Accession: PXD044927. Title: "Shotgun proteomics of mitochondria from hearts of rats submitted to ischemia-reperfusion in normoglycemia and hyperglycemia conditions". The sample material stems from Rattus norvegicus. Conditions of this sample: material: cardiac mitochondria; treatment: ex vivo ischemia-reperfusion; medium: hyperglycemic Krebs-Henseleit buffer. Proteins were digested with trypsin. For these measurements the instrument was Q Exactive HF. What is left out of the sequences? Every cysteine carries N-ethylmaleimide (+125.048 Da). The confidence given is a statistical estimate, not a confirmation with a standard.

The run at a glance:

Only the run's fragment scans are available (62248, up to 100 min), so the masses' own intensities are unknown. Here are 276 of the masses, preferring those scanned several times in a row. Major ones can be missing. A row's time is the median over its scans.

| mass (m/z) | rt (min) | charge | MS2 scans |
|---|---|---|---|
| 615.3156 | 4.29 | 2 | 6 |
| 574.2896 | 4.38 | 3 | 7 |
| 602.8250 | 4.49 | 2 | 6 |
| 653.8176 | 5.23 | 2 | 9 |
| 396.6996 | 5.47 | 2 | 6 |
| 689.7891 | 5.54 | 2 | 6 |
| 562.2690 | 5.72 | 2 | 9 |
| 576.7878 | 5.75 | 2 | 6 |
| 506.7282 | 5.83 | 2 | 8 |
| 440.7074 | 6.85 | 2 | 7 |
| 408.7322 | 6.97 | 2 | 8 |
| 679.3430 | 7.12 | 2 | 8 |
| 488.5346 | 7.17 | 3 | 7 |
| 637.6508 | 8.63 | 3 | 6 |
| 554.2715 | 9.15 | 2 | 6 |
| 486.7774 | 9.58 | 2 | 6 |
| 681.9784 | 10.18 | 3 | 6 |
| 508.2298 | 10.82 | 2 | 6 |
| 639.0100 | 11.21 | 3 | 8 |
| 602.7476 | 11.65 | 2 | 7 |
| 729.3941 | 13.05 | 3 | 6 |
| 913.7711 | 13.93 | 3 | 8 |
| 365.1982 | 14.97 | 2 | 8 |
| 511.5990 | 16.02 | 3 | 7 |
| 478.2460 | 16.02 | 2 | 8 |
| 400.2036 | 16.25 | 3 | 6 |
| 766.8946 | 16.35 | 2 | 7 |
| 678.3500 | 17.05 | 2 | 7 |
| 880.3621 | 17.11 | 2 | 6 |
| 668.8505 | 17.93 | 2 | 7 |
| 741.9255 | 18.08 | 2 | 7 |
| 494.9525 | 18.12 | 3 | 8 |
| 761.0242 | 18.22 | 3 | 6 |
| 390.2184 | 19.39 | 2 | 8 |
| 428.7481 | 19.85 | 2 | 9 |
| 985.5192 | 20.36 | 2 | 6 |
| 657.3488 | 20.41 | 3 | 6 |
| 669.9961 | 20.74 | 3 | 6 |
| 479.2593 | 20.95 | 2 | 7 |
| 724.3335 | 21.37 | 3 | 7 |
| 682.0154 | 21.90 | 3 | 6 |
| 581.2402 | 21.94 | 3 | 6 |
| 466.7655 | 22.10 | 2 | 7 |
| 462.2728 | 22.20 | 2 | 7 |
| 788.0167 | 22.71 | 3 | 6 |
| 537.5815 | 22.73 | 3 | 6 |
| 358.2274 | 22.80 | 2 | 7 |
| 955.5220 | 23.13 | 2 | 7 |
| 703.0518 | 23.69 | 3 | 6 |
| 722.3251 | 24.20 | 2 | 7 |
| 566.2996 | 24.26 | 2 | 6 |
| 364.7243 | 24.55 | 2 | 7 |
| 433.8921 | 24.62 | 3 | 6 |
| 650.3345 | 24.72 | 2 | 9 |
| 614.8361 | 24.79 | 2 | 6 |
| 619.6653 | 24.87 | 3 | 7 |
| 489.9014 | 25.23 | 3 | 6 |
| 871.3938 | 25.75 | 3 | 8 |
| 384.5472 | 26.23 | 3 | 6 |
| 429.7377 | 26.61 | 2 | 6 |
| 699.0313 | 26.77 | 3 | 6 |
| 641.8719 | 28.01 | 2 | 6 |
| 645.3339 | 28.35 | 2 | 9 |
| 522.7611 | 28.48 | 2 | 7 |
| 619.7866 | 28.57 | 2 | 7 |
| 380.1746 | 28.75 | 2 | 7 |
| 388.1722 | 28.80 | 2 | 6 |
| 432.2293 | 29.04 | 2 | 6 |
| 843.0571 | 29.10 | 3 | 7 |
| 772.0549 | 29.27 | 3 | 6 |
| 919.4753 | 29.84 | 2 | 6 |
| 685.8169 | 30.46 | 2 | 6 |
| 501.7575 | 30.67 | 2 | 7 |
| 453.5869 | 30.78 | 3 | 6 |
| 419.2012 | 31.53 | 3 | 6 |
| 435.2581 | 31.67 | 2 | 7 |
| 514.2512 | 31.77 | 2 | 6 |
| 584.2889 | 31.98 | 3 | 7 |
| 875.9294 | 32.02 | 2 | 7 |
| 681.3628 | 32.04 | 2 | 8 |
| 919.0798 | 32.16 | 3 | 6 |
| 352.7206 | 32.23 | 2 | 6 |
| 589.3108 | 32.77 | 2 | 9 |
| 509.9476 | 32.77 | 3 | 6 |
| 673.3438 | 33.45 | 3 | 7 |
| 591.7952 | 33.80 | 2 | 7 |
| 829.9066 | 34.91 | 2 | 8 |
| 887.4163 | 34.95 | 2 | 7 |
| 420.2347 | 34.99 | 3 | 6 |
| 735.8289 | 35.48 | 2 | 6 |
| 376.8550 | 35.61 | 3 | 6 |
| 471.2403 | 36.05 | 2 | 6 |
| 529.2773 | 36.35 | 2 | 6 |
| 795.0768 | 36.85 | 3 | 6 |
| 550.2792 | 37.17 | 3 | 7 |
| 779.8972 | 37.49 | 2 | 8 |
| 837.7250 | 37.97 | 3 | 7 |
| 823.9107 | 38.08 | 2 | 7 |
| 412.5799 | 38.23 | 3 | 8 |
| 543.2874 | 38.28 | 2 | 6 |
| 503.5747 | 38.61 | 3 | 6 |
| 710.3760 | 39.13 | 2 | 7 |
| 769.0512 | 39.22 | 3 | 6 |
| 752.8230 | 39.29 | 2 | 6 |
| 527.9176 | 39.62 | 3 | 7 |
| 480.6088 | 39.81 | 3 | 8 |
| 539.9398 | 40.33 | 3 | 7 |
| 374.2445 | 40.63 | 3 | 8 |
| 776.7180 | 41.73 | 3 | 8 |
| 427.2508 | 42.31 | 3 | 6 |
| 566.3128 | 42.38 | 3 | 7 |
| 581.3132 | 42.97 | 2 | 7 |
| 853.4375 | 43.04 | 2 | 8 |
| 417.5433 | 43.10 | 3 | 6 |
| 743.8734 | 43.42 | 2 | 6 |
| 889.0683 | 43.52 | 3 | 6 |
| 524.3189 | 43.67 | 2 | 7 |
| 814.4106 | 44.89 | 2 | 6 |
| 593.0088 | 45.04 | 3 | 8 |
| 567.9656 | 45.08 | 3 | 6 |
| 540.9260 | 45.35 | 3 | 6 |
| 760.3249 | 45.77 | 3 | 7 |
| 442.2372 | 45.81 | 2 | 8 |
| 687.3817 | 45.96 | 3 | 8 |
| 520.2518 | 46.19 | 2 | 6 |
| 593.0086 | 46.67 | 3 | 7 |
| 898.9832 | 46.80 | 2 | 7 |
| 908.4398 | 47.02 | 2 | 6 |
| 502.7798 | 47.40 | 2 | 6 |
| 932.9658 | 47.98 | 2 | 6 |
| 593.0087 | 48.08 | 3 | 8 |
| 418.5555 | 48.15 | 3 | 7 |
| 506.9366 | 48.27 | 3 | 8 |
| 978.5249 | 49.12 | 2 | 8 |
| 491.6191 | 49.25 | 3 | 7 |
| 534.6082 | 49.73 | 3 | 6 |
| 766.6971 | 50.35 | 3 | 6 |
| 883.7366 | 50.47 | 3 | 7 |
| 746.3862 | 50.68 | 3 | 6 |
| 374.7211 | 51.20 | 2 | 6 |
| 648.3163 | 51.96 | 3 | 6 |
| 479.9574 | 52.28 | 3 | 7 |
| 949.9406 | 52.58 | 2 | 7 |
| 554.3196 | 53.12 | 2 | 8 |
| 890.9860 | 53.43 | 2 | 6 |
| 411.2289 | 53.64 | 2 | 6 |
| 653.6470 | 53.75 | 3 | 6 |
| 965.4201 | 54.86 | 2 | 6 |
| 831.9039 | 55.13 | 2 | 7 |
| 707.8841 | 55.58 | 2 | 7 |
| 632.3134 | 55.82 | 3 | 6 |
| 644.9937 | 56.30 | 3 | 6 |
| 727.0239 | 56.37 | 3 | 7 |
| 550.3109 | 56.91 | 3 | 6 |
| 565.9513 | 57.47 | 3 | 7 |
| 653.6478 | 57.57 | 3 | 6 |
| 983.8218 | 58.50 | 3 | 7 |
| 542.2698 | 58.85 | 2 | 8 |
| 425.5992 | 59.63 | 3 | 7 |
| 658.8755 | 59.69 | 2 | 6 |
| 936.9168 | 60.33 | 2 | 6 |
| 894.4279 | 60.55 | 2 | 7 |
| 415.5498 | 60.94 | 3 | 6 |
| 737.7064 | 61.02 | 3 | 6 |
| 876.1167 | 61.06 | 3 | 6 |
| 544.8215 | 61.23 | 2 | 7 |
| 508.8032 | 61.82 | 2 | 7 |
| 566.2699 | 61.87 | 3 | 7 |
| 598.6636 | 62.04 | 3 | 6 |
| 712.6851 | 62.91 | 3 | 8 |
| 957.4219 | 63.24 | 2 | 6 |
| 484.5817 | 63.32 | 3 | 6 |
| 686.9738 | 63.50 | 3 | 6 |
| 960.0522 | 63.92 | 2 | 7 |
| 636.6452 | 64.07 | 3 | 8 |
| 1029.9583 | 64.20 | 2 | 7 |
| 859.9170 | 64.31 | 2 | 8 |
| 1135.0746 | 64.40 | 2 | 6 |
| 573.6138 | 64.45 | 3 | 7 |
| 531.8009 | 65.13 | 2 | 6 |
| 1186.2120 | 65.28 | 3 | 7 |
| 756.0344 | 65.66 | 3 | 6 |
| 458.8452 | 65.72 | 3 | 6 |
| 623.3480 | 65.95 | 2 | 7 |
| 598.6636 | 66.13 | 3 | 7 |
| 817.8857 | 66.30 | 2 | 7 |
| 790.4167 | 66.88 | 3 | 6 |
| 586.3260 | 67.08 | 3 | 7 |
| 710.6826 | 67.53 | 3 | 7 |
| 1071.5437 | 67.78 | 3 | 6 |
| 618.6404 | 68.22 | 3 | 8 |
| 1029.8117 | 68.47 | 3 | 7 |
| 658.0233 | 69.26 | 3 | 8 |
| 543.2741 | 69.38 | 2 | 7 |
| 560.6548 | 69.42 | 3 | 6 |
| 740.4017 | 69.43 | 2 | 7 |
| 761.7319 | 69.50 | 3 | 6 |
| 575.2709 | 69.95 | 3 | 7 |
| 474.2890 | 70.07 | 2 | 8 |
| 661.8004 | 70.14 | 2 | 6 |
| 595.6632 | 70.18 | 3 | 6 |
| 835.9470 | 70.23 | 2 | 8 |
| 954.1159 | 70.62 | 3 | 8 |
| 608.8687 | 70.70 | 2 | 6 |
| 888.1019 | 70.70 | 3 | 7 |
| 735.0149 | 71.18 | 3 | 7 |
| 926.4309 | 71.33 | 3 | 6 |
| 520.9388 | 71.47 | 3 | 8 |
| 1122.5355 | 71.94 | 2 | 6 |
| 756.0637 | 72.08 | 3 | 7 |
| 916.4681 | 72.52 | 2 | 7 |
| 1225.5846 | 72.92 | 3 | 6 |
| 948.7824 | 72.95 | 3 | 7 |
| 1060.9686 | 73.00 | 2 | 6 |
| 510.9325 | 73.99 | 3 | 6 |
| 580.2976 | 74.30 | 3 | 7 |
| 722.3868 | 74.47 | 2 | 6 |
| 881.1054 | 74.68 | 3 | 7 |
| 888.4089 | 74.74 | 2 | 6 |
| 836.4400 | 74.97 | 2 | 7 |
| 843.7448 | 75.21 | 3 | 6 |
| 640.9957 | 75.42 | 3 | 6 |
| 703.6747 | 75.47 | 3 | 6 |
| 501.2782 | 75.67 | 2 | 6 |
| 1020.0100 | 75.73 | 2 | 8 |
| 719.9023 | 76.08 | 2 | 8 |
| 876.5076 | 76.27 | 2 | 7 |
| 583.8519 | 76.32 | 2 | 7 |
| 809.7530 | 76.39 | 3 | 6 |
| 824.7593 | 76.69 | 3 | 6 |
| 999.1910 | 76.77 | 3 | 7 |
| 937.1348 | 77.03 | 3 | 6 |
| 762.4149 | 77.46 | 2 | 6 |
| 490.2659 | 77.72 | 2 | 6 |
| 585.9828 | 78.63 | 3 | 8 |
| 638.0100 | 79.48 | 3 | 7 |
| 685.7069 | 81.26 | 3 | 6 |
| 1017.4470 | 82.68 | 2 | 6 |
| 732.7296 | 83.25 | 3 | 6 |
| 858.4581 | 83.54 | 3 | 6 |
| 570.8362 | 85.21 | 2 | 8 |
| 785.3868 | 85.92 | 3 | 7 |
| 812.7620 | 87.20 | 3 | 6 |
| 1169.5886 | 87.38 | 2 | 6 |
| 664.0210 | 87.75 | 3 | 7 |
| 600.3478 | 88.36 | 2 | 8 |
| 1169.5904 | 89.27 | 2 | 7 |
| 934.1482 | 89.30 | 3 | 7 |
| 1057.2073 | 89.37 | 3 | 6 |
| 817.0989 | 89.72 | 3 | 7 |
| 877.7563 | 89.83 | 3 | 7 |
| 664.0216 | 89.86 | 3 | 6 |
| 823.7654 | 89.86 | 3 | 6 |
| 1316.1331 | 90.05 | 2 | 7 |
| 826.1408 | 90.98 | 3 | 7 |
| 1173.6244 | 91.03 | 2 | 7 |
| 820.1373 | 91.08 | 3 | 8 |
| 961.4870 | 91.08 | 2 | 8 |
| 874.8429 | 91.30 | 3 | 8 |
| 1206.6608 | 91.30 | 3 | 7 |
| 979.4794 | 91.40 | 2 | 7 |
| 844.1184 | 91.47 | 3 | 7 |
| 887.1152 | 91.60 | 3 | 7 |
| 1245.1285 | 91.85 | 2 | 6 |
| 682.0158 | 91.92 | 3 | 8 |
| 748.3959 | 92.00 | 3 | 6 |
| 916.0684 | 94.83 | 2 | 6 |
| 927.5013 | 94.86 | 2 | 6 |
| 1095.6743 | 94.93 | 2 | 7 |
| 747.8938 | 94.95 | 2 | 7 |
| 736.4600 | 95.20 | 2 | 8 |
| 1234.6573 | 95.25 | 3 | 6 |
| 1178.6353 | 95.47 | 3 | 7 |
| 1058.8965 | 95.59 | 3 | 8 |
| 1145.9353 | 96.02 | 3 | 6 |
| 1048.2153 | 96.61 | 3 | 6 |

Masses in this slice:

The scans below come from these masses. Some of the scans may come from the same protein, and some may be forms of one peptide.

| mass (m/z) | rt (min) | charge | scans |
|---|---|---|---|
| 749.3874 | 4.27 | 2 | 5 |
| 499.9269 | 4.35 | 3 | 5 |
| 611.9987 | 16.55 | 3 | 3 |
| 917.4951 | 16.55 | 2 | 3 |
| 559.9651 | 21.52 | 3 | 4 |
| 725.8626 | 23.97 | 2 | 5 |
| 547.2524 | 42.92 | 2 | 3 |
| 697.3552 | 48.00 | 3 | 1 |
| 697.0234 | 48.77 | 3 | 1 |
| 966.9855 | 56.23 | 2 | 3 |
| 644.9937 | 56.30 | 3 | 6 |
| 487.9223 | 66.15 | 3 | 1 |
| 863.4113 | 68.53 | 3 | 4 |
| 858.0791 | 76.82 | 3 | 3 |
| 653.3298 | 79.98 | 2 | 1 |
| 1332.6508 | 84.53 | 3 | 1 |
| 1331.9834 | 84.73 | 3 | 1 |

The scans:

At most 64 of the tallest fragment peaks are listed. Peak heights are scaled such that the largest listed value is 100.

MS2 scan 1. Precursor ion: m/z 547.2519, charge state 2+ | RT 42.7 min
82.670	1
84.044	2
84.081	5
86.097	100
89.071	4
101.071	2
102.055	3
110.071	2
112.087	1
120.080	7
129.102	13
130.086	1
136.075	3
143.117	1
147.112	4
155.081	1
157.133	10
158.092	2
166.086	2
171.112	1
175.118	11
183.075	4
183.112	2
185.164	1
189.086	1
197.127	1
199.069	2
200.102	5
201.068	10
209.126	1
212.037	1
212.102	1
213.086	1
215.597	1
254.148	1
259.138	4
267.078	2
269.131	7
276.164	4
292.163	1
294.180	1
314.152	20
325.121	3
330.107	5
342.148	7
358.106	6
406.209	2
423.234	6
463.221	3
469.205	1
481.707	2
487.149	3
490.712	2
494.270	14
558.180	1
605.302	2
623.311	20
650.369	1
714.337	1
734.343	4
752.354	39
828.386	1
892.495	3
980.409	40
Likeliest peptide: ICEEAFTR [0.99]
Source protein: 2-oxoglutarate dehydrogenase complex component E1 (Ogdh, Q5XI78)
Identified fragments: 175.12 [y1] | 276.16 [y2] | 423.23 [y3] | 494.27 [y4] | 623.31 [y5] | 752.35 [y6] | 980.41 [y7] | 490.71 [y7^2] | 342.15 [b2] | 158.09 [y1-17] | 259.14 [y2-17] | 406.21 [y3-17] | 605.30 [y5-18] | 734.34 [y6-18] | 481.71 [y7-18^2] | 314.15 [a2] | 330.11 [internal-CE-28] | 358.11 [internal-CE] | 487.15 [internal-CEE] | 558.18 [internal-CEEA] | 84.04 [immonium E-18] | 86.10 [immonium L/I] | 102.06 [immonium E] | 112.09 [immonium R-17] | 120.08 [immonium F]

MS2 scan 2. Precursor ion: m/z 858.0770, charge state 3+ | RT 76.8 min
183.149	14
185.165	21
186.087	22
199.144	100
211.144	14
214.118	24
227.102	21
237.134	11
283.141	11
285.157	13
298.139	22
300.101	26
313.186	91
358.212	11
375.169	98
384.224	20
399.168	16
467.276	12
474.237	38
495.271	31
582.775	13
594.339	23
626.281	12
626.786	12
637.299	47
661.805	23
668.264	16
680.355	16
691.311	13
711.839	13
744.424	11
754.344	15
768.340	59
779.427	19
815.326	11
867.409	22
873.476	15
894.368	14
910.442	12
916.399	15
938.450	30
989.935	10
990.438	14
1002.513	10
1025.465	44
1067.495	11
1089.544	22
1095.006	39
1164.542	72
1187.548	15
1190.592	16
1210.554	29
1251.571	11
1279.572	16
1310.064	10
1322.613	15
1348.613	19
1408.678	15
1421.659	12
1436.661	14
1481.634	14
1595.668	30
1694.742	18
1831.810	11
Likeliest peptide: VVNAPIFHVNSDDPEAVMYVCK [0.99]
Source protein: 2-oxoglutarate dehydrogenase complex component E1 (Ogdh, Q5XI78)
Identified fragments: 375.17 [y2] | 474.24 [y3] | 637.30 [y4] | 768.34 [y5] | 867.41 [y6] | 938.45 [y7] | 1067.50 [y8] | 1164.54 [y9] | 582.78 [y9^2] | 1279.57 [y10] | 1481.63 [y12] | 1595.67 [y13] | 1694.74 [y14] | 1831.81 [y15] | 916.40 [y15^2] | 989.94 [y16^2] | 1095.01 [y18^2] | 1187.55 [y20^2] | 199.14 [b2] | 313.19 [b3] | 384.22 [b4] | 1408.68 [b13] | 183.15 [internal-PI-28] | 186.09 [internal-NA] | 211.14 [internal-PI] | 214.12 [internal-VN] | 227.10 [internal-PE] | 237.13 [internal-HV] | 283.14 [internal-NAP] | 285.16 [internal-VNA] | 298.14 [internal-PEA] | 358.21 [internal-PIF] | 495.27 [internal-PIFH] | 594.34 [internal-PIFHV] | 691.31 [internal-PEAVMY] | 990.44 [y16^2 iso1]

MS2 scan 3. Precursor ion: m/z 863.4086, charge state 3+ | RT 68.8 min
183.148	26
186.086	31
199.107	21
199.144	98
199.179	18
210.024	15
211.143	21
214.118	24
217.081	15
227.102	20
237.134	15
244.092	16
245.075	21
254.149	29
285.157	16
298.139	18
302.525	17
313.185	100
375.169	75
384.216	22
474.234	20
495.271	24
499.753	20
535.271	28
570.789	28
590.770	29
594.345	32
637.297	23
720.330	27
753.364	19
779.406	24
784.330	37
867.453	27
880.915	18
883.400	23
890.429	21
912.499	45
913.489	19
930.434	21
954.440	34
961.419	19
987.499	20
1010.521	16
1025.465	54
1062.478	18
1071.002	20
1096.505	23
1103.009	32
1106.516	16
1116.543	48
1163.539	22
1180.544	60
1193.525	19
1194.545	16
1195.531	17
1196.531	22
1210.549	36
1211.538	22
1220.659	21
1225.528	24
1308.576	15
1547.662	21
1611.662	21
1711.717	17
Against scan 2, the neutral mass is about 15.99 Da heavier. Shared peaks include that scan's b2, b3, b4, y2, y3 and y4. Shifted by that mass, divided by the ion's charge: scan 2's y5 to 784.33, y6 to 883.40, y7 to 954.44, y9 to 1180.54, y9^2 to 590.77.
Likeliest peptide: VVNAPIFHVNSDDPEAVM(ox)YVCK [0.99]
Source protein: 2-oxoglutarate dehydrogenase complex component E1 (Ogdh, Q5XI78)
Identified fragments: 375.17 [y2] | 474.23 [y3] | 637.30 [y4] | 784.33 [y5] | 883.40 [y6] | 954.44 [y7] | 1180.54 [y9] | 590.77 [y9^2] | 1611.66 [y13] | 1103.01 [y18^2] | 1195.53 [y20^2] | 199.14 [b2] | 313.19 [b3] | 384.22 [b4] | 753.36 [b14^2] | 720.33 [y5-64] | 1547.66 [y13-64] | 1071.00 [y18-64^2] | 1163.54 [y20-64^2] | 298.14 [internal-PEA] | 495.27 [internal-PIFH]

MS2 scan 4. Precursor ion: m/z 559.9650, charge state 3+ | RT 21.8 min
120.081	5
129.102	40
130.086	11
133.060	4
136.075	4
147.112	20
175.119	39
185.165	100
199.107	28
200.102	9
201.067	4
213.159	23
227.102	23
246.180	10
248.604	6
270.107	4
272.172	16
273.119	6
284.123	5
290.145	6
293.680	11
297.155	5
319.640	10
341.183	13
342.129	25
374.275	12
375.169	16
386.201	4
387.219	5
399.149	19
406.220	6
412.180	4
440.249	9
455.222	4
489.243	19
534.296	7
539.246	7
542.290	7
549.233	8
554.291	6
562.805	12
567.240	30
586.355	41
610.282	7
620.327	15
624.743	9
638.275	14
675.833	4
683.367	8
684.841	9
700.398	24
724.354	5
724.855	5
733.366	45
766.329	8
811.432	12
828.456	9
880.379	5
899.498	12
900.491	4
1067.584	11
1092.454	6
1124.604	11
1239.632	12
Likeliest peptide: VIPEDGPAAQNPDKVK [0.99]
Source protein: 2-oxoglutarate dehydrogenase complex component E1 (Ogdh, Q5XI78)
Identified fragments: 147.11 [y1] | 246.18 [y2] | 374.28 [y3] | 586.36 [y5] | 293.68 [y5^2] | 700.40 [y6] | 828.46 [y7] | 899.50 [y8] | 1067.58 [y10] | 534.30 [y10^2] | 1124.60 [y11] | 562.81 [y11^2] | 1239.63 [y12] | 684.84 [y13^2] | 733.37 [y14^2] | 489.24 [y14^3] | 213.16 [b2] | 129.10 [y1-18] | 130.09 [y1-17] | 683.37 [y6-17] | 811.43 [y7-17] | 406.22 [y7-17^2] | 675.83 [y13-18^2] | 724.86 [y14-17^2] | 185.17 [a2] | 199.11 [internal-PE-28] | 200.10 [internal-AQ] | 227.10 [internal-PE] | 270.11 [internal-DGP] | 297.16 [internal-GPAA] | 341.18 [internal-PDK] | 342.13 [internal-PED] | 399.15 [internal-PEDG] | 440.25 [internal-PDKV] | 455.22 [internal-NPDK] | 567.24 [internal-PEDGPA]

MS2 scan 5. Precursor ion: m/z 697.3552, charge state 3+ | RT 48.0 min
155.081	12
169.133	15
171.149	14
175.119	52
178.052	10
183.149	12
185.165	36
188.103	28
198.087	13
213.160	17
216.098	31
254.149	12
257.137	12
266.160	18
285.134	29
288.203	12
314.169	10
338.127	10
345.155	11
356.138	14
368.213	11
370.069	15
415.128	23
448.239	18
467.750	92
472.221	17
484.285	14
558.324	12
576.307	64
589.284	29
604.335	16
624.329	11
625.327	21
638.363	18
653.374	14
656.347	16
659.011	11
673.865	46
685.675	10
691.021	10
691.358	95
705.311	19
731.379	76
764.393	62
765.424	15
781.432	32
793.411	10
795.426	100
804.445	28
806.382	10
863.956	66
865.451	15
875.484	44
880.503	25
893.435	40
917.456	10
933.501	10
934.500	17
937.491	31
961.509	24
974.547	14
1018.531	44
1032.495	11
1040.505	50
Likeliest peptide: NTFHKDVVVDLVCYRR isolated at M+1 [0.85]
Source protein: 2-oxoglutarate dehydrogenase complex component E1 (Ogdh, Q5XI78)
Identified fragments: 175.12 [y1] | 934.50 [y6] | 467.75 [y6^2] | 624.33 [y9^2] | 673.87 [y10^2] | 731.38 [y11^2] | 795.43 [y12^2] | 863.96 [y13^2] | 576.31 [y13^3] | 937.49 [y14^2] | 625.33 [y14^3] | 659.01 [y15^3] | 216.10 [b2] | 705.31 [y4-17] | 1032.50 [y7-17] | 198.09 [b2-18] | 345.16 [b3-18] | 188.10 [a2] | 691.02 [precursor-18^3] | 185.17 [internal-LV-28] | 213.16 [internal-LV] | 257.14 [internal-FH-28] | 266.16 [internal-HK] | 285.13 [internal-FH] | 314.17 [internal-DVV] | 691.36 [precursor-18^3 iso1]

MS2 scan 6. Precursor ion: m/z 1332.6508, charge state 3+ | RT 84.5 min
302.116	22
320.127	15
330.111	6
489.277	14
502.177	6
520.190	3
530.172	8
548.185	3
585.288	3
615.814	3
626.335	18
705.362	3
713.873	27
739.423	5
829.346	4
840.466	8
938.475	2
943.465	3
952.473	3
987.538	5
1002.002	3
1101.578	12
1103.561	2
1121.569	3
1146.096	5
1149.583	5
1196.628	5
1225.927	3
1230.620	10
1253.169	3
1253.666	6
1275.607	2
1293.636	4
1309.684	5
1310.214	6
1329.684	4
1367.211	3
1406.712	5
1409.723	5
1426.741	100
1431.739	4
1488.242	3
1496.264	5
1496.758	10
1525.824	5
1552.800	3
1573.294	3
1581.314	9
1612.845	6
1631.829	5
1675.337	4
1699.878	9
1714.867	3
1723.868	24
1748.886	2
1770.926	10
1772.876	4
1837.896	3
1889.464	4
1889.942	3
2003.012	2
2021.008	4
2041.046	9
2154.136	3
Likeliest peptide: SMTCPSTGLEEDILTHIGNVASSVPVENFTIHGGLSR isolated at M+2 [0.99]
Source protein: 2-oxoglutarate dehydrogenase complex component E1 (Ogdh, Q5XI78)
Identified fragments: 489.28 [y5] | 626.34 [y6] | 739.42 [y7] | 840.47 [y8] | 987.54 [y9] | 1101.58 [y10] | 1230.62 [y11] | 615.81 [y11^2] | 1329.68 [y12] | 1426.74 [y13] | 713.87 [y13^2] | 1525.82 [y14] | 1612.85 [y15] | 1699.88 [y16] | 1770.93 [y17] | 2041.05 [y20] | 2154.14 [y21] | 1146.10 [y22^2] | 1196.63 [y23^2] | 1253.17 [y24^2] | 1309.68 [y25^2] | 1367.21 [y26^2] | 1431.74 [y27^2] | 1496.26 [y28^2] | 1552.80 [y29^2] | 1581.31 [y30^2] | 1631.83 [y31^2] | 1675.34 [y32^2] | 1723.87 [y33^2] | 1837.90 [y34^2] | 320.13 [b3] | 548.19 [b4] | 1409.72 [y13-17] | 705.36 [y13-17^2] | 1714.87 [y33-18^2] | 302.12 [b3-18] | 530.17 [b4-18] | 1275.61 [b24-18^2] | 520.19 [a4] | 330.11 [internal-TC] | 585.29 [internal-PSTGLE] | 1253.67 [y24^2 iso1] | 1496.76 [y28^2 iso1]

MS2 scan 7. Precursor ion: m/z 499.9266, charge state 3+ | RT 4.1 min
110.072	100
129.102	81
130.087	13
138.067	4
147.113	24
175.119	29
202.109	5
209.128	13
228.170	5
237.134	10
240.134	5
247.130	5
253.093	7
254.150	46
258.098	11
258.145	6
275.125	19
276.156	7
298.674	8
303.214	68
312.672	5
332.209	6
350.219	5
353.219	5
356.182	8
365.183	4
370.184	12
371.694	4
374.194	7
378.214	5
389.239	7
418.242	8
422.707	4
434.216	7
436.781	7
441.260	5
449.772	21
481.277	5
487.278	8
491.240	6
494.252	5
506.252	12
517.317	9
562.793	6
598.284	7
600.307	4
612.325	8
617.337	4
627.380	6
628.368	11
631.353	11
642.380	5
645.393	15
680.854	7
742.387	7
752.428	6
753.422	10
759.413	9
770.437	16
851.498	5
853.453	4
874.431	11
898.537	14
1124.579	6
Likeliest peptide: HHVLHDQNVDKR [0.99]
Source protein: 2-oxoglutarate dehydrogenase complex component E1 (Ogdh, Q5XI78)
Identified fragments: 175.12 [y1] | 303.21 [y2] | 418.24 [y3] | 631.35 [y5] | 759.41 [y6] | 874.43 [y7] | 506.25 [y8^2] | 1124.58 [y9] | 562.79 [y9^2] | 612.33 [y10^2] | 680.85 [y11^2] | 275.13 [b2] | 138.07 [b2^2] | 374.19 [b3] | 487.28 [b4] | 312.67 [b5^2] | 370.18 [b6^2] | 434.22 [b7^2] | 491.24 [b8^2] | 598.28 [b10^2] | 742.39 [y6-17] | 371.69 [y6-17^2] | 356.18 [b3-18] | 247.13 [a2] | 494.25 [precursor-17^3] | 237.13 [internal-HV] | 253.09 [internal-HD] | 350.22 [internal-HVL] | 110.07 [immonium H]

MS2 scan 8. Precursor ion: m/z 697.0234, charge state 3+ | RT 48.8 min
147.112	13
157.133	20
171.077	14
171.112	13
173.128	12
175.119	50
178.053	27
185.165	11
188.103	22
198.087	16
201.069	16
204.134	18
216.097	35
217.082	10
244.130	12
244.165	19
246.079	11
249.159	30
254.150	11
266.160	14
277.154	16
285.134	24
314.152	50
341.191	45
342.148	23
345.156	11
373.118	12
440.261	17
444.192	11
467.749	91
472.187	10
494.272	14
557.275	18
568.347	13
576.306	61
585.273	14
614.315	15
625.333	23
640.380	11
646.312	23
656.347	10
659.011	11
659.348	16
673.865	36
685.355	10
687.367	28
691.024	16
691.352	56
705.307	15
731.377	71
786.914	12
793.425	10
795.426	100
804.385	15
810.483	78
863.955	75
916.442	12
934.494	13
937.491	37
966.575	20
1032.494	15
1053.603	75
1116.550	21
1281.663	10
Likeliest peptide: NTFHKDVVVDLVCYRR [0.90]
Source protein: 2-oxoglutarate dehydrogenase complex component E1 (Ogdh, Q5XI78)
Identified fragments: 175.12 [y1] | 934.49 [y6] | 467.75 [y6^2] | 673.87 [y10^2] | 731.38 [y11^2] | 795.43 [y12^2] | 863.96 [y13^2] | 576.31 [y13^3] | 937.49 [y14^2] | 625.33 [y14^3] | 659.01 [y15^3] | 216.10 [b2] | 705.31 [y4-17] | 804.39 [y5-17] | 1032.49 [y7-17] | 786.91 [y12-17^2] | 198.09 [b2-18] | 345.16 [b3-18] | 188.10 [a2] | 691.02 [precursor-18^3] | 691.35 [precursor-17^3] | 244.13 [internal-KD] | 266.16 [internal-HK] | 285.13 [internal-FH] | 659.35 [y15^3 iso1]
Likely co-fragmented peptide: LCSGVLGTVVHGK (2+, m/z 697.88): 147.11 [y1] | 204.13 [y2] | 341.19 [y3] | 342.15 [b2] | 440.26 [y4] | 585.27 [b5] | 640.38 [y6] | 810.48 [y8] | 966.58 [y10] | 1053.60 [y11] | 1281.66 [y12]

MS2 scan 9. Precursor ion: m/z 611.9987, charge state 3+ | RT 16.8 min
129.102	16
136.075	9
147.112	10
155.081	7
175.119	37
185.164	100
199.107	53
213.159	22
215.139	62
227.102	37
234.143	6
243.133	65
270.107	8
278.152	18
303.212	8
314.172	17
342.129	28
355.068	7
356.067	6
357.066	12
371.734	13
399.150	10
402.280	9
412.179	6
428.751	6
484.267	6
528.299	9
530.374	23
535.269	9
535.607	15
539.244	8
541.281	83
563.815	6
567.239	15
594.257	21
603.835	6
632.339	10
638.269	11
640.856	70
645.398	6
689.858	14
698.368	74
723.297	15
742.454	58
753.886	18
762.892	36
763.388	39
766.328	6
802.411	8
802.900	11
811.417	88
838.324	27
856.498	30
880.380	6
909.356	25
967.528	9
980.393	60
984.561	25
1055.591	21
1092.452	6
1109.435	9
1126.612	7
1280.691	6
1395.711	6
Against scan 4, this peptide measures about 156.10 Da heavier. The peaks in common include that scan's b2. Shifted by that mass, divided by the ion's charge: that scan's y1 to 303.21 (y2 here), y2 to 402.28 (y3 here), y3 to 530.37 (y4 here), y5 to 742.45 (y6 here), y5^2 to 371.73 (y6^2 here).
Likeliest peptide: VIPEDGPAAQNPDKVKR [0.99]
Source protein: 2-oxoglutarate dehydrogenase complex component E1 (Ogdh, Q5XI78)
Identified fragments: 175.12 [y1] | 303.21 [y2] | 402.28 [y3] | 530.37 [y4] | 645.40 [y5] | 742.45 [y6] | 371.73 [y6^2] | 856.50 [y7] | 428.75 [y7^2] | 984.56 [y8] | 1055.59 [y9] | 528.30 [y9^2] | 1126.61 [y10] | 563.82 [y10^2] | 1280.69 [y12] | 640.86 [y12^2] | 1395.71 [y13] | 698.37 [y13^2] | 762.89 [y14^2] | 811.42 [y15^2] | 541.28 [y15^3] | 213.16 [b2] | 967.53 [y8-17] | 484.27 [y8-17^2] | 603.84 [y11-17^2] | 632.34 [y12-17^2] | 689.86 [y13-17^2] | 753.89 [y14-18^2] | 802.41 [y15-18^2] | 802.90 [y15-17^2] | 185.16 [a2] | 155.08 [internal-GP] | 199.11 [internal-PE-28] | 227.10 [internal-PE] | 270.11 [internal-DGP] | 342.13 [internal-PED] | 399.15 [internal-PEDG] | 567.24 [internal-PEDGPA] | 763.39 [y14^2 iso1]

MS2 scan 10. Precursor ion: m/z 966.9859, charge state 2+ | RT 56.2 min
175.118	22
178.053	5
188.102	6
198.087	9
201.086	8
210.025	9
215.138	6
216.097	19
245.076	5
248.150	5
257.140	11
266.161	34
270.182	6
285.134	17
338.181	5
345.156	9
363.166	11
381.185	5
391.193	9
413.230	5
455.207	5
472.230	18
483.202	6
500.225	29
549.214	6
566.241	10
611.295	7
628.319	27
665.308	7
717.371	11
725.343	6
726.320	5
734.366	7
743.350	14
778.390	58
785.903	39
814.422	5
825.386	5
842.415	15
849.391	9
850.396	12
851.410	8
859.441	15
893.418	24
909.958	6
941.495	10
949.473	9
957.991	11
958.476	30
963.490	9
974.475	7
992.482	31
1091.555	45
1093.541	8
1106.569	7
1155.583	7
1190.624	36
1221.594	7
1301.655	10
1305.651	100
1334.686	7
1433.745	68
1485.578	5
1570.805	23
Against scan 8, the neutral mass is about 156.09 Da lighter. Shared peaks include that scan's b2 and y1. Moved by the same mass, divided by the ion's charge: that scan's y6 to 778.39 (y5 here), y12^2 to 717.37 (y11^2 here), y13^2 to 785.90 (y12^2 here), y14^2 to 859.44 (y13^2 here).
Likeliest peptide: NTFHKDVVVDLVCYR [0.99]
Source protein: 2-oxoglutarate dehydrogenase complex component E1 (Ogdh, Q5XI78)
Identified fragments: 175.12 [y1] | 338.18 [y2] | 566.24 [y3] | 665.31 [y4] | 778.39 [y5] | 893.42 [y6] | 992.48 [y7] | 1091.56 [y8] | 1190.62 [y9] | 1305.65 [y10] | 1433.75 [y11] | 717.37 [y11^2] | 1570.81 [y12] | 785.90 [y12^2] | 859.44 [y13^2] | 909.96 [y14^2] | 216.10 [b2] | 363.17 [b3] | 500.23 [b4] | 628.32 [b5] | 743.35 [b6] | 842.42 [b7] | 1155.58 [b10] | 549.21 [y3-17] | 974.48 [y7-18] | 198.09 [b2-18] | 345.16 [b3-18] | 483.20 [b4-17] | 611.30 [b5-17] | 725.34 [b6-18] | 726.32 [b6-17] | 825.39 [b7-17] | 188.10 [a2] | 472.23 [a4] | 814.42 [a7] | 958.48 [precursor-17^2] | 257.14 [internal-FH-28] | 266.16 [internal-HK] | 285.13 [internal-FH] | 381.19 [internal-HKD] | 413.23 [internal-FHK]

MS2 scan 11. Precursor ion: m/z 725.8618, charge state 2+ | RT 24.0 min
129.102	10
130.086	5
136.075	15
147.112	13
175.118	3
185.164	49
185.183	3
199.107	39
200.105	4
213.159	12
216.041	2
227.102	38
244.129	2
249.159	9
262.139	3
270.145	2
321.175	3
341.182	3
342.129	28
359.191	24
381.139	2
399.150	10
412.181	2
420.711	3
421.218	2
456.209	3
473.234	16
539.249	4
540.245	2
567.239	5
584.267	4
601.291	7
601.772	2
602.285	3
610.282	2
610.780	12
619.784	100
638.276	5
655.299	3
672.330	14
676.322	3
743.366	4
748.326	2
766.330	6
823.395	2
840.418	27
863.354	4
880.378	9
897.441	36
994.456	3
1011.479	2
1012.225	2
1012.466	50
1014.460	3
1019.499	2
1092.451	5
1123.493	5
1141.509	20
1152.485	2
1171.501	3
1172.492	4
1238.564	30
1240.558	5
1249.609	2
Compared with scan 4, this peptide measures about 227.16 Da lighter. The peaks in common include that scan's b2 and y1. Shifted by that mass: that scan's y5 to 359.19 (y3 here), y6 to 473.23 (y4 here), y7 to 601.29 (y5 here), y8 to 672.33 (y6 here), y10 to 840.42 (y8 here).
Likeliest peptide: VIPEDGPAAQNPDK [0.99]
Source protein: 2-oxoglutarate dehydrogenase complex component E1 (Ogdh, Q5XI78)
Identified fragments: 147.11 [y1] | 262.14 [y2] | 359.19 [y3] | 473.23 [y4] | 601.29 [y5] | 672.33 [y6] | 743.37 [y7] | 840.42 [y8] | 420.71 [y8^2] | 897.44 [y9] | 1012.47 [y10] | 1141.51 [y11] | 1238.56 [y12] | 619.78 [y12^2] | 676.32 [y13^2] | 213.16 [b2] | 129.10 [y1-18] | 130.09 [y1-17] | 244.13 [y2-18] | 341.18 [y3-18] | 456.21 [y4-17] | 584.27 [y5-17] | 655.30 [y6-17] | 823.40 [y8-17] | 994.46 [y10-18] | 1123.49 [y11-18] | 610.78 [y12-18^2] | 185.16 [a2] | 199.11 [internal-PE-28] | 227.10 [internal-PE] | 342.13 [internal-PED] | 399.15 [internal-PEDG] | 567.24 [internal-PEDGPA]

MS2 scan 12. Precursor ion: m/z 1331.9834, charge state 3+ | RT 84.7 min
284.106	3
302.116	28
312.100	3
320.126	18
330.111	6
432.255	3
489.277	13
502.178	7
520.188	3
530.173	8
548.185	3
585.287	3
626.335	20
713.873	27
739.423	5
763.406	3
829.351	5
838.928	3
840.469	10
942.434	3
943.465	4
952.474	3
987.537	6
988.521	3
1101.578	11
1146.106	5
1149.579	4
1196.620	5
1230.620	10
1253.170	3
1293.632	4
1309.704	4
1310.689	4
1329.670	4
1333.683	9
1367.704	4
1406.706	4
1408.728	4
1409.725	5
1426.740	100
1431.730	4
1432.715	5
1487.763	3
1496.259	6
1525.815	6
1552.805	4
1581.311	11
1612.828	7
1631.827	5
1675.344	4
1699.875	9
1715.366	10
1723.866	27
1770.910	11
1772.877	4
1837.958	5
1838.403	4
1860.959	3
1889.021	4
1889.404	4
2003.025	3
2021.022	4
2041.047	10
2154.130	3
Likeliest peptide: SMTCPSTGLEEDILTHIGNVASSVPVENFTIHGGLSR [0.99]
Source protein: 2-oxoglutarate dehydrogenase complex component E1 (Ogdh, Q5XI78)
Identified fragments: 432.26 [y4] | 489.28 [y5] | 626.34 [y6] | 739.42 [y7] | 840.47 [y8] | 987.54 [y9] | 1101.58 [y10] | 1230.62 [y11] | 1426.74 [y13] | 713.87 [y13^2] | 1525.82 [y14] | 763.41 [y14^2] | 1612.83 [y15] | 1699.88 [y16] | 1770.91 [y17] | 2041.05 [y20] | 2154.13 [y21] | 1146.11 [y22^2] | 1196.62 [y23^2] | 1253.17 [y24^2] | 1309.70 [y25^2] | 1431.73 [y27^2] | 1496.26 [y28^2] | 1552.81 [y29^2] | 1581.31 [y30^2] | 1631.83 [y31^2] | 1675.34 [y32^2] | 1723.87 [y33^2] | 320.13 [b3] | 548.19 [b4] | 1408.73 [y13-18] | 1409.73 [y13-17] | 1487.76 [y28-17^2] | 1715.37 [y33-17^2] | 302.12 [b3-18] | 530.17 [b4-18] | 520.19 [a4] | 312.10 [internal-TC-18] | 330.11 [internal-TC] | 585.29 [internal-PSTGLE]

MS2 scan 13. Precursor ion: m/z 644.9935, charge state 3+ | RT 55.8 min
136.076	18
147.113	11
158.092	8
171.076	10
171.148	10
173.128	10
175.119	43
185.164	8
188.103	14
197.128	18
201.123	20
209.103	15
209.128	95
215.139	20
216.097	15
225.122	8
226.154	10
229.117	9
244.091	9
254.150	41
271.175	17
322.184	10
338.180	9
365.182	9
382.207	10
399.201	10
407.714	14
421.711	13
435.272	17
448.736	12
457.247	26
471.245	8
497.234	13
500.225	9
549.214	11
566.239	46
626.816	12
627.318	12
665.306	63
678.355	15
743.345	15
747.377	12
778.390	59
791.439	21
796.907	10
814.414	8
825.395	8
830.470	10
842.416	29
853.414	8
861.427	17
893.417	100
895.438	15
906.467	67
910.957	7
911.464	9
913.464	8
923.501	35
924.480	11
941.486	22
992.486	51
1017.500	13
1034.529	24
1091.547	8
The same neutral mass as scan 10, in a different charge state and at about the same time. The peaks in common include that scan's y1, y2, y3, y4, y5, y6, y7 and y8.
Likeliest peptide: NTFHKDVVVDLVCYR [0.99]
Source protein: 2-oxoglutarate dehydrogenase complex component E1 (Ogdh, Q5XI78)
Identified fragments: 175.12 [y1] | 338.18 [y2] | 566.24 [y3] | 665.31 [y4] | 778.39 [y5] | 893.42 [y6] | 992.49 [y7] | 1091.55 [y8] | 216.10 [b2] | 500.23 [b4] | 743.35 [b6] | 842.42 [b7] | 421.71 [b7^2] | 941.49 [b8] | 471.25 [b8^2] | 158.09 [y1-17] | 549.21 [y3-17] | 825.40 [b7-17] | 188.10 [a2] | 814.41 [a7] | 201.12 [internal-DL-28] | 229.12 [internal-DL] | 136.08 [immonium Y]

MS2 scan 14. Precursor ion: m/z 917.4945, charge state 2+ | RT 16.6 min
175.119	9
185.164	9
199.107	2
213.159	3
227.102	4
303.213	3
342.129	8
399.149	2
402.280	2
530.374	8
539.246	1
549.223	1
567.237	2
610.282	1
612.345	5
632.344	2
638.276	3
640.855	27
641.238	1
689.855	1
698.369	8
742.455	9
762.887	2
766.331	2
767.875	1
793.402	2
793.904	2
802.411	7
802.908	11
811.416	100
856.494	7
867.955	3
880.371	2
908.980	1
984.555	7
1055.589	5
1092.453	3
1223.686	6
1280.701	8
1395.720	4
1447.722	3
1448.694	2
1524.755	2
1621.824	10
The same neutral mass as scan 9, at another charge and at about the same time. Recurring here: scan 9's y8, y9, y12, y12^2, y13, y13^2, y14^2 and y15^2.
Likeliest peptide: VIPEDGPAAQNPDKVKR [0.99]
Source protein: 2-oxoglutarate dehydrogenase complex component E1 (Ogdh, Q5XI78)
Identified fragments: 175.12 [y1] | 303.21 [y2] | 402.28 [y3] | 530.37 [y4] | 742.46 [y6] | 856.49 [y7] | 984.56 [y8] | 1055.59 [y9] | 1223.69 [y11] | 612.35 [y11^2] | 1280.70 [y12] | 640.86 [y12^2] | 1395.72 [y13] | 698.37 [y13^2] | 1524.76 [y14] | 762.89 [y14^2] | 1621.82 [y15] | 811.42 [y15^2] | 867.96 [y16^2] | 213.16 [b2] | 632.34 [y12-17^2] | 689.86 [y13-17^2] | 802.41 [y15-18^2] | 802.91 [y15-17^2] | 185.16 [a2] | 908.98 [precursor-17^2] | 199.11 [internal-PE-28] | 227.10 [internal-PE] | 342.13 [internal-PED] | 399.15 [internal-PEDG] | 567.24 [internal-PEDGPA]

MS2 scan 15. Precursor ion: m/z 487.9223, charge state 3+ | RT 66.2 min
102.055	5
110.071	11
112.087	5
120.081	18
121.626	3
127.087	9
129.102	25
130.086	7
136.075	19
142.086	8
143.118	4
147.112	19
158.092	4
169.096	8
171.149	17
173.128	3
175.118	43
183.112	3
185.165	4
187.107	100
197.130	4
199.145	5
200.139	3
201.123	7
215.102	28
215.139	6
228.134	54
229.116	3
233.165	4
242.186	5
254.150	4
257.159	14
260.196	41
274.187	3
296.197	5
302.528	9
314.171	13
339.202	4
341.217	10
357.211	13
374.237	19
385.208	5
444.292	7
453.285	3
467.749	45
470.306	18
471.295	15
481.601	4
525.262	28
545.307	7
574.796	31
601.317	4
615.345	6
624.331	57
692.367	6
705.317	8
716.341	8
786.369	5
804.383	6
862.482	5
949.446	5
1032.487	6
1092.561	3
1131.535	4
Likeliest peptide: DVVVDLVCYRR [0.99]
Source protein: 2-oxoglutarate dehydrogenase complex component E1 (Ogdh, Q5XI78) (or a close relative)
Identified fragments: 175.12 [y1] | 467.75 [y6^2] | 525.26 [y7^2] | 574.80 [y8^2] | 624.33 [y9^2] | 215.10 [b2] | 314.17 [b3] | 1131.54 [b9] | 158.09 [y1-17] | 705.32 [y4-17] | 804.38 [y5-17] | 1032.49 [y7-17] | 187.11 [a2] | 171.15 [internal-VV-28] | 199.15 [internal-VV] | 201.12 [internal-DL-28] | 229.12 [internal-DL] | 112.09 [immonium R-17] | 136.08 [immonium Y]

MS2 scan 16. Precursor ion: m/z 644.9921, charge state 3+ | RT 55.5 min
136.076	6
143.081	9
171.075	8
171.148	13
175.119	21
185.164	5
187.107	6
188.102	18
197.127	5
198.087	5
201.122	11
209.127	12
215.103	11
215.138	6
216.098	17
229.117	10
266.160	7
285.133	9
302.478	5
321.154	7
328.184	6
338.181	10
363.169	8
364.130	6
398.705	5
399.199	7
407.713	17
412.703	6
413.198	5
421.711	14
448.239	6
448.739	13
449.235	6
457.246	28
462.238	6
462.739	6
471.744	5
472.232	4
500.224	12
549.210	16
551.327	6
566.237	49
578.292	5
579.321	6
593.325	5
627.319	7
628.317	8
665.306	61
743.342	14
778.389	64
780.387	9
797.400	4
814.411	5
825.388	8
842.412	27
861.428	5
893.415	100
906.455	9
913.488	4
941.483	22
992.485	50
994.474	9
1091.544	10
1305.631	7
The same neutral mass as scan 10, at another charge. The peaks in common include scan 10's y1, y2, y3, y4, y5, y6, y7 and y8.
Likeliest peptide: NTFHKDVVVDLVCYR [0.99]
Source protein: 2-oxoglutarate dehydrogenase complex component E1 (Ogdh, Q5XI78)
Identified fragments: 175.12 [y1] | 338.18 [y2] | 566.24 [y3] | 665.31 [y4] | 778.39 [y5] | 893.42 [y6] | 992.49 [y7] | 1091.54 [y8] | 216.10 [b2] | 363.17 [b3] | 500.22 [b4] | 628.32 [b5] | 743.34 [b6] | 842.41 [b7] | 421.71 [b7^2] | 941.48 [b8] | 578.29 [b10^2] | 321.15 [y2-17] | 549.21 [y3-17] | 198.09 [b2-18] | 825.39 [b7-17] | 412.70 [b7-18^2] | 413.20 [b7-17^2] | 462.24 [b8-18^2] | 188.10 [a2] | 472.23 [a4] | 913.49 [a8] | 187.11 [internal-DV-28] | 201.12 [internal-DL-28] | 215.10 [internal-DV] | 229.12 [internal-DL] | 266.16 [internal-HK] | 285.13 [internal-FH] | 328.18 [internal-VDL] | 136.08 [immonium Y] | 462.74 [b8-18^2 iso1]

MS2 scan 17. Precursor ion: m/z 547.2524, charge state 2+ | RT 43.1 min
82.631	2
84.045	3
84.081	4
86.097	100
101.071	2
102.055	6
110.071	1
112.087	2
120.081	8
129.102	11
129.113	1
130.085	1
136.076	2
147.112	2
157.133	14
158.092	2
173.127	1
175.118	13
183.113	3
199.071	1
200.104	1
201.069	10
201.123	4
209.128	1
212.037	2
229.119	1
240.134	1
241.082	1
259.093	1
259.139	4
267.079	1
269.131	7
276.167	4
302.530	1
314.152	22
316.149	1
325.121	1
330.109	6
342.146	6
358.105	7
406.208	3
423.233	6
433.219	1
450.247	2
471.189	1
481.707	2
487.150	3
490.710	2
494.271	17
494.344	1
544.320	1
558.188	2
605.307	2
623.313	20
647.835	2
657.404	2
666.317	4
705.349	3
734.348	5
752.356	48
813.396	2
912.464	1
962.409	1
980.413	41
The same precursor as scan 1 and at about the same time. The peaks in common include scan 1's y1, y2, y3, y4, y5, y6, y7 and y7^2.
Likeliest peptide: ICEEAFTR [0.99]
Source protein: 2-oxoglutarate dehydrogenase complex component E1 (Ogdh, Q5XI78)
Identified fragments: 175.12 [y1] | 276.17 [y2] | 423.23 [y3] | 494.27 [y4] | 623.31 [y5] | 752.36 [y6] | 980.41 [y7] | 490.71 [y7^2] | 342.15 [b2] | 471.19 [b3] | 158.09 [y1-17] | 259.14 [y2-17] | 406.21 [y3-17] | 605.31 [y5-18] | 734.35 [y6-18] | 962.41 [y7-18] | 481.71 [y7-18^2] | 314.15 [a2] | 241.08 [internal-EE-18] | 259.09 [internal-EE] | 330.11 [internal-CE-28] | 358.11 [internal-CE] | 487.15 [internal-CEE] | 558.19 [internal-CEEA] | 84.05 [immonium E-18] | 86.10 [immonium L/I] | 102.06 [immonium E] | 112.09 [immonium R-17] | 120.08 [immonium F] | 129.11 [immonium R]

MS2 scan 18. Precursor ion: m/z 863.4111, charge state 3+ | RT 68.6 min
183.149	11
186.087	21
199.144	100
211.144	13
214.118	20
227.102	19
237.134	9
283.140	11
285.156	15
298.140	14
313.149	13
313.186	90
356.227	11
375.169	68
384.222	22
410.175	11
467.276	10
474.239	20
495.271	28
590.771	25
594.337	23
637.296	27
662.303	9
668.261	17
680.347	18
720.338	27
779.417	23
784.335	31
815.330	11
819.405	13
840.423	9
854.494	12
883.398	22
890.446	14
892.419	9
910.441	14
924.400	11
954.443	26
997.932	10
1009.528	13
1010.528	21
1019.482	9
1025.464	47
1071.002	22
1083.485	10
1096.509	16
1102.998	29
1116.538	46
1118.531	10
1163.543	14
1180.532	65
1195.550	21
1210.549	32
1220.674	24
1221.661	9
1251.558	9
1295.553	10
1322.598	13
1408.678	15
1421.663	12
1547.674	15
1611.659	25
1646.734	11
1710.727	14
The same precursor as scan 3 and at about the same time. The peaks in common include that scan's y5, y6, y7, y9, y9^2, y13, y18^2 and y20^2.
Likeliest peptide: VVNAPIFHVNSDDPEAVM(ox)YVCK [0.99]
Source protein: 2-oxoglutarate dehydrogenase complex component E1 (Ogdh, Q5XI78)
Identified fragments: 375.17 [y2] | 474.24 [y3] | 637.30 [y4] | 784.34 [y5] | 883.40 [y6] | 954.44 [y7] | 1083.49 [y8] | 1180.53 [y9] | 590.77 [y9^2] | 1295.55 [y10] | 1611.66 [y13] | 1710.73 [y14] | 924.40 [y15^2] | 997.93 [y16^2] | 1103.00 [y18^2] | 1195.55 [y20^2] | 199.14 [b2] | 313.19 [b3] | 384.22 [b4] | 1408.68 [b13] | 720.34 [y5-64] | 819.41 [y6-64] | 890.45 [y7-64] | 1019.48 [y8-64] | 1116.54 [y9-64] | 1646.73 [y14-64] | 1071.00 [y18-64^2] | 1163.54 [y20-64^2] | 356.23 [a4] | 183.15 [internal-PI-28] | 186.09 [internal-NA] | 211.14 [internal-PI] | 214.12 [internal-VN] | 227.10 [internal-PE] | 237.13 [internal-HV] | 283.14 [internal-NAP] | 285.16 [internal-VNA] | 298.14 [internal-PEA] | 410.18 [internal-VM(ox)Y] | 495.27 [internal-PIFH] | 594.34 [internal-PIFHV]

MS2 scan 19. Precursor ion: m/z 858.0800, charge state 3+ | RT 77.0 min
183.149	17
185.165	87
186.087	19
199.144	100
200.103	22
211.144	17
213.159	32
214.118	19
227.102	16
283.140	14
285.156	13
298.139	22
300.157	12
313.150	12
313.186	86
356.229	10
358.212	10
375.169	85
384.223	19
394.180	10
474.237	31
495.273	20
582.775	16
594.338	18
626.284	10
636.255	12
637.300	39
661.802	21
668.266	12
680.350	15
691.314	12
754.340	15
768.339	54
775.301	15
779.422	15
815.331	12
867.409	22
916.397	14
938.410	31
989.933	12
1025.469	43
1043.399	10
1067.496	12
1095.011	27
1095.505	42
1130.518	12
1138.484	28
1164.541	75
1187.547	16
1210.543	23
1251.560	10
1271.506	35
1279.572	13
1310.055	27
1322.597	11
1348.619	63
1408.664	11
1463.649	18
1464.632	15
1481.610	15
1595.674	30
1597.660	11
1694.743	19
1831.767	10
Same precursor as scan 2 and at about the same time. The peaks in common include scan 2's y10, y12, y13, y14, y15^2, y16^2, y18^2 and y20^2.
Likeliest peptide: VVNAPIFHVNSDDPEAVMYVCK [0.99]
Source protein: 2-oxoglutarate dehydrogenase complex component E1 (Ogdh, Q5XI78)
Identified fragments: 375.17 [y2] | 474.24 [y3] | 637.30 [y4] | 768.34 [y5] | 867.41 [y6] | 1067.50 [y8] | 1164.54 [y9] | 582.78 [y9^2] | 1279.57 [y10] | 1481.61 [y12] | 1595.67 [y13] | 1694.74 [y14] | 916.40 [y15^2] | 989.93 [y16^2] | 1095.01 [y18^2] | 1130.52 [y19^2] | 1187.55 [y20^2] | 199.14 [b2] | 313.19 [b3] | 384.22 [b4] | 1408.66 [b13] | 356.23 [a4] | 183.15 [internal-PI-28] | 186.09 [internal-NA] | 211.14 [internal-PI] | 214.12 [internal-VN] | 227.10 [internal-PE] | 283.14 [internal-NAP] | 285.16 [internal-VNA] | 298.14 [internal-PEA] | 300.16 [internal-EAV] | 358.21 [internal-PIF] | 394.18 [internal-VMY] | 495.27 [internal-PIFH] | 594.34 [internal-PIFHV] | 691.31 [internal-PEAVMY] | 1095.51 [y18^2 iso1]

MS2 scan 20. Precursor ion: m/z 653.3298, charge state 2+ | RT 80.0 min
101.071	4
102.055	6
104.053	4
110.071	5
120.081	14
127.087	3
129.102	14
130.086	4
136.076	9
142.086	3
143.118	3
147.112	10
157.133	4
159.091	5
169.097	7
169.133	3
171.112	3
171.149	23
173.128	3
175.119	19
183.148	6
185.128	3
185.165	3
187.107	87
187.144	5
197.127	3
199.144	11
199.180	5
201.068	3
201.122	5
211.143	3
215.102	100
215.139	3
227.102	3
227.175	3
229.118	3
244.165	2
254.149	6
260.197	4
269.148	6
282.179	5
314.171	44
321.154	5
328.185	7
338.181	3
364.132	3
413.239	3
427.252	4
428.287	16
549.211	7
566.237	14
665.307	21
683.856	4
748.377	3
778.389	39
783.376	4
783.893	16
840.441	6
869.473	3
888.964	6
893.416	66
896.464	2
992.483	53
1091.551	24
Against scan 15, this peptide measures about 156.10 Da lighter. The peaks in common include scan 15's b2, b3 and y1.
Likeliest peptide: DVVVDLVCYR [0.99]
Source protein: 2-oxoglutarate dehydrogenase complex component E1 (Ogdh, Q5XI78) (or a close relative)
Identified fragments: 175.12 [y1] | 338.18 [y2] | 566.24 [y3] | 665.31 [y4] | 778.39 [y5] | 893.42 [y6] | 992.48 [y7] | 1091.55 [y8] | 215.10 [b2] | 314.17 [b3] | 413.24 [b4] | 321.15 [y2-17] | 549.21 [y3-17] | 187.11 [a2] | 171.15 [internal-VV-28] | 199.14 [internal-VV] | 201.12 [internal-DL-28] | 229.12 [internal-DL] | 328.19 [internal-VDL] | 427.25 [internal-VVDL] | 136.08 [immonium Y]

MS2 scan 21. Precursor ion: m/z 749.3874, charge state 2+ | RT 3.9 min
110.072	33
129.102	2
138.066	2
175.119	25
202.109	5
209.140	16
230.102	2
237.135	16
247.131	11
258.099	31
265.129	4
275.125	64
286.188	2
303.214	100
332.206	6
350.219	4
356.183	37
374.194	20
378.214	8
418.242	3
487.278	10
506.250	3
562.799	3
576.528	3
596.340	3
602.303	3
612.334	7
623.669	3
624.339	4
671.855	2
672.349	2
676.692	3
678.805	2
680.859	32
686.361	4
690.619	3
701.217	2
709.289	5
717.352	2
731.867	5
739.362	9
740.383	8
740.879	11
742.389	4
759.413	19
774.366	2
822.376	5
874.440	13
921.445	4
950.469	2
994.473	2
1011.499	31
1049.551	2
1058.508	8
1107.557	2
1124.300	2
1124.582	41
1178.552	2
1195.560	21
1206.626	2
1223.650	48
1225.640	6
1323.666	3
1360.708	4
The same neutral mass as scan 7, in a different charge state and at about the same time. Shared peaks include scan 7's y3, y6, y7, y8^2, y9, y9^2, y10^2 and y11^2.
Likeliest peptide: HHVLHDQNVDKR [0.99]
Source protein: 2-oxoglutarate dehydrogenase complex component E1 (Ogdh, Q5XI78)
Identified fragments: 175.12 [y1] | 303.21 [y2] | 418.24 [y3] | 759.41 [y6] | 874.44 [y7] | 1011.50 [y8] | 506.25 [y8^2] | 1124.58 [y9] | 562.80 [y9^2] | 1223.65 [y10] | 612.33 [y10^2] | 1360.71 [y11] | 680.86 [y11^2] | 275.13 [b2] | 374.19 [b3] | 487.28 [b4] | 624.34 [b5] | 739.36 [b6] | 1195.56 [b10] | 1323.67 [b11] | 286.19 [y2-17] | 742.39 [y6-17] | 994.47 [y8-17] | 1107.56 [y9-17] | 1206.63 [y10-17] | 671.86 [y11-18^2] | 672.35 [y11-17^2] | 356.18 [b3-18] | 247.13 [a2] | 596.34 [a5] | 740.38 [precursor-18^2] | 740.88 [precursor-17^2] | 209.14 [internal-HV-28] | 237.14 [internal-HV] | 350.22 [internal-HVL] | 110.07 [immonium H]

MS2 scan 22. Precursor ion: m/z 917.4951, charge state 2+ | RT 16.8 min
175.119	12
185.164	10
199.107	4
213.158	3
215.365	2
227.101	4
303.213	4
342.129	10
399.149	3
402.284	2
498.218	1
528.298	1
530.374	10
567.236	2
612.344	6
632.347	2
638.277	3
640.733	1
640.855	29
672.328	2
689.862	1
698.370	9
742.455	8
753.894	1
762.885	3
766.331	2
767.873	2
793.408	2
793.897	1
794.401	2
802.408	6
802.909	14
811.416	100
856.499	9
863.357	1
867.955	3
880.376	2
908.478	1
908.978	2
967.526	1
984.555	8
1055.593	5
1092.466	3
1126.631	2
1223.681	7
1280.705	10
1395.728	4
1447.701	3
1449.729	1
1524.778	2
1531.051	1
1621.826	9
The same precursor as scan 14 and at about the same time. The peaks in common include that scan's y12^2, y13, y13^2, y14, y14^2, y15, y15^2 and y16^2.
Likeliest peptide: VIPEDGPAAQNPDKVKR [0.99]
Source protein: 2-oxoglutarate dehydrogenase complex component E1 (Ogdh, Q5XI78)
Identified fragments: 175.12 [y1] | 303.21 [y2] | 402.28 [y3] | 530.37 [y4] | 742.46 [y6] | 856.50 [y7] | 984.56 [y8] | 1055.59 [y9] | 528.30 [y9^2] | 1126.63 [y10] | 1223.68 [y11] | 612.34 [y11^2] | 1280.71 [y12] | 640.86 [y12^2] | 1395.73 [y13] | 698.37 [y13^2] | 1524.78 [y14] | 762.89 [y14^2] | 1621.83 [y15] | 811.42 [y15^2] | 867.96 [y16^2] | 213.16 [b2] | 967.53 [y8-17] | 632.35 [y12-17^2] | 689.86 [y13-17^2] | 802.41 [y15-18^2] | 802.91 [y15-17^2] | 185.16 [a2] | 908.48 [precursor-18^2] | 908.98 [precursor-17^2] | 199.11 [internal-PE-28] | 227.10 [internal-PE] | 342.13 [internal-PED] | 399.15 [internal-PEDG] | 567.24 [internal-PEDGPA]

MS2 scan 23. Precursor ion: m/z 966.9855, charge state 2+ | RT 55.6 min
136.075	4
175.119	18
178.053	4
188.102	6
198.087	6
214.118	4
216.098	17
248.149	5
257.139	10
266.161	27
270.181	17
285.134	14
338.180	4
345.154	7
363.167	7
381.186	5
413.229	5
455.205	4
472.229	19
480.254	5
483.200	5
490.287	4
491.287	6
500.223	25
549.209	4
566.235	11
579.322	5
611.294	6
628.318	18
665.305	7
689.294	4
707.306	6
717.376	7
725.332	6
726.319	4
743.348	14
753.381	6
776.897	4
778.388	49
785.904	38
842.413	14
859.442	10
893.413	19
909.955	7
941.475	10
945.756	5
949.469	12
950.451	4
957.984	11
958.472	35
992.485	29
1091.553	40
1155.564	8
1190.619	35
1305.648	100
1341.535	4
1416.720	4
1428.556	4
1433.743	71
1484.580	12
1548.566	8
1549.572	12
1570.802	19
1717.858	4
The same precursor as scan 10. Shared peaks include that scan's y9, y10, y11, y11^2, y12, y12^2, y13^2 and y14^2.
Likeliest peptide: NTFHKDVVVDLVCYR [0.99]
Source protein: 2-oxoglutarate dehydrogenase complex component E1 (Ogdh, Q5XI78)
Identified fragments: 175.12 [y1] | 338.18 [y2] | 566.24 [y3] | 665.31 [y4] | 778.39 [y5] | 893.41 [y6] | 992.49 [y7] | 1091.55 [y8] | 1190.62 [y9] | 1305.65 [y10] | 1433.74 [y11] | 717.38 [y11^2] | 1570.80 [y12] | 785.90 [y12^2] | 1717.86 [y13] | 859.44 [y13^2] | 909.96 [y14^2] | 216.10 [b2] | 363.17 [b3] | 500.22 [b4] | 628.32 [b5] | 743.35 [b6] | 842.41 [b7] | 941.48 [b8] | 1155.56 [b10] | 549.21 [y3-17] | 1416.72 [y11-17] | 776.90 [y12-18^2] | 198.09 [b2-18] | 345.15 [b3-18] | 483.20 [b4-17] | 611.29 [b5-17] | 725.33 [b6-18] | 726.32 [b6-17] | 188.10 [a2] | 472.23 [a4] | 957.98 [precursor-18^2] | 958.47 [precursor-17^2] | 257.14 [internal-FH-28] | 266.16 [internal-HK] | 285.13 [internal-FH] | 381.19 [internal-HKD] | 413.23 [internal-FHK] | 480.25 [internal-HKDV] | 136.08 [immonium Y]

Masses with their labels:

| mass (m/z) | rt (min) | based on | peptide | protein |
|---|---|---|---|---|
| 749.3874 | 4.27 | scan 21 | HHVLHDQNVDKR | Ogdh |
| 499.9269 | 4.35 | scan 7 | HHVLHDQNVDKR | Ogdh |
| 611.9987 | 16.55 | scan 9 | VIPEDGPAAQNPDKVKR | Ogdh |
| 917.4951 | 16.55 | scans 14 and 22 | VIPEDGPAAQNPDKVKR | Ogdh |
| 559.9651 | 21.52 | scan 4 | VIPEDGPAAQNPDKVK | Ogdh |
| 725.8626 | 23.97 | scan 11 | VIPEDGPAAQNPDK | Ogdh |
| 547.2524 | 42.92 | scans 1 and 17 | ICEEAFTR | Ogdh |
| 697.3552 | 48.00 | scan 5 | NTFHKDVVVDLVCYRR isolated at M+1 | Ogdh |
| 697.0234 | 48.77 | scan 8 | NTFHKDVVVDLVCYRR | Ogdh |
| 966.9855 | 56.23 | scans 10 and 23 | NTFHKDVVVDLVCYR | Ogdh |
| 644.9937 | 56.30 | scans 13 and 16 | NTFHKDVVVDLVCYR | Ogdh |
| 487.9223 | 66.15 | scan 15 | DVVVDLVCYRR | Ogdh (or a close relative) |
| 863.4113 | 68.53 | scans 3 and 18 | VVNAPIFHVNSDDPEAVM(ox)YVCK | Ogdh |
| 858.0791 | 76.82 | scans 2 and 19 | VVNAPIFHVNSDDPEAVMYVCK | Ogdh |
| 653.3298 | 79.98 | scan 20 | DVVVDLVCYR | Ogdh (or a close relative) |
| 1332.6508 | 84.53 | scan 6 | SMTCPSTGLEEDILTHIGNVASSVPVENFTIHGGLSR isolated at M+2 | Ogdh |
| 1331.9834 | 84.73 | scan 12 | SMTCPSTGLEEDILTHIGNVASSVPVENFTIHGGLSR | Ogdh |

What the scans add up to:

- Scans 1, 2, 3, 4, 5, 6, 7, 8, 9, 10, 11, 12, 13, 14, 15, 16, 17, 18, 19, 20, 21, 22 and 23: 11 peptides of 2-oxoglutarate dehydrogenase complex component E1 (Ogdh, Q5XI78). These scans cover residues 467-488, 495-510, 565-572, 601-637, 687-698 and 884-900 of its 1023 residues. 2 of the peptides could also come from a close relative.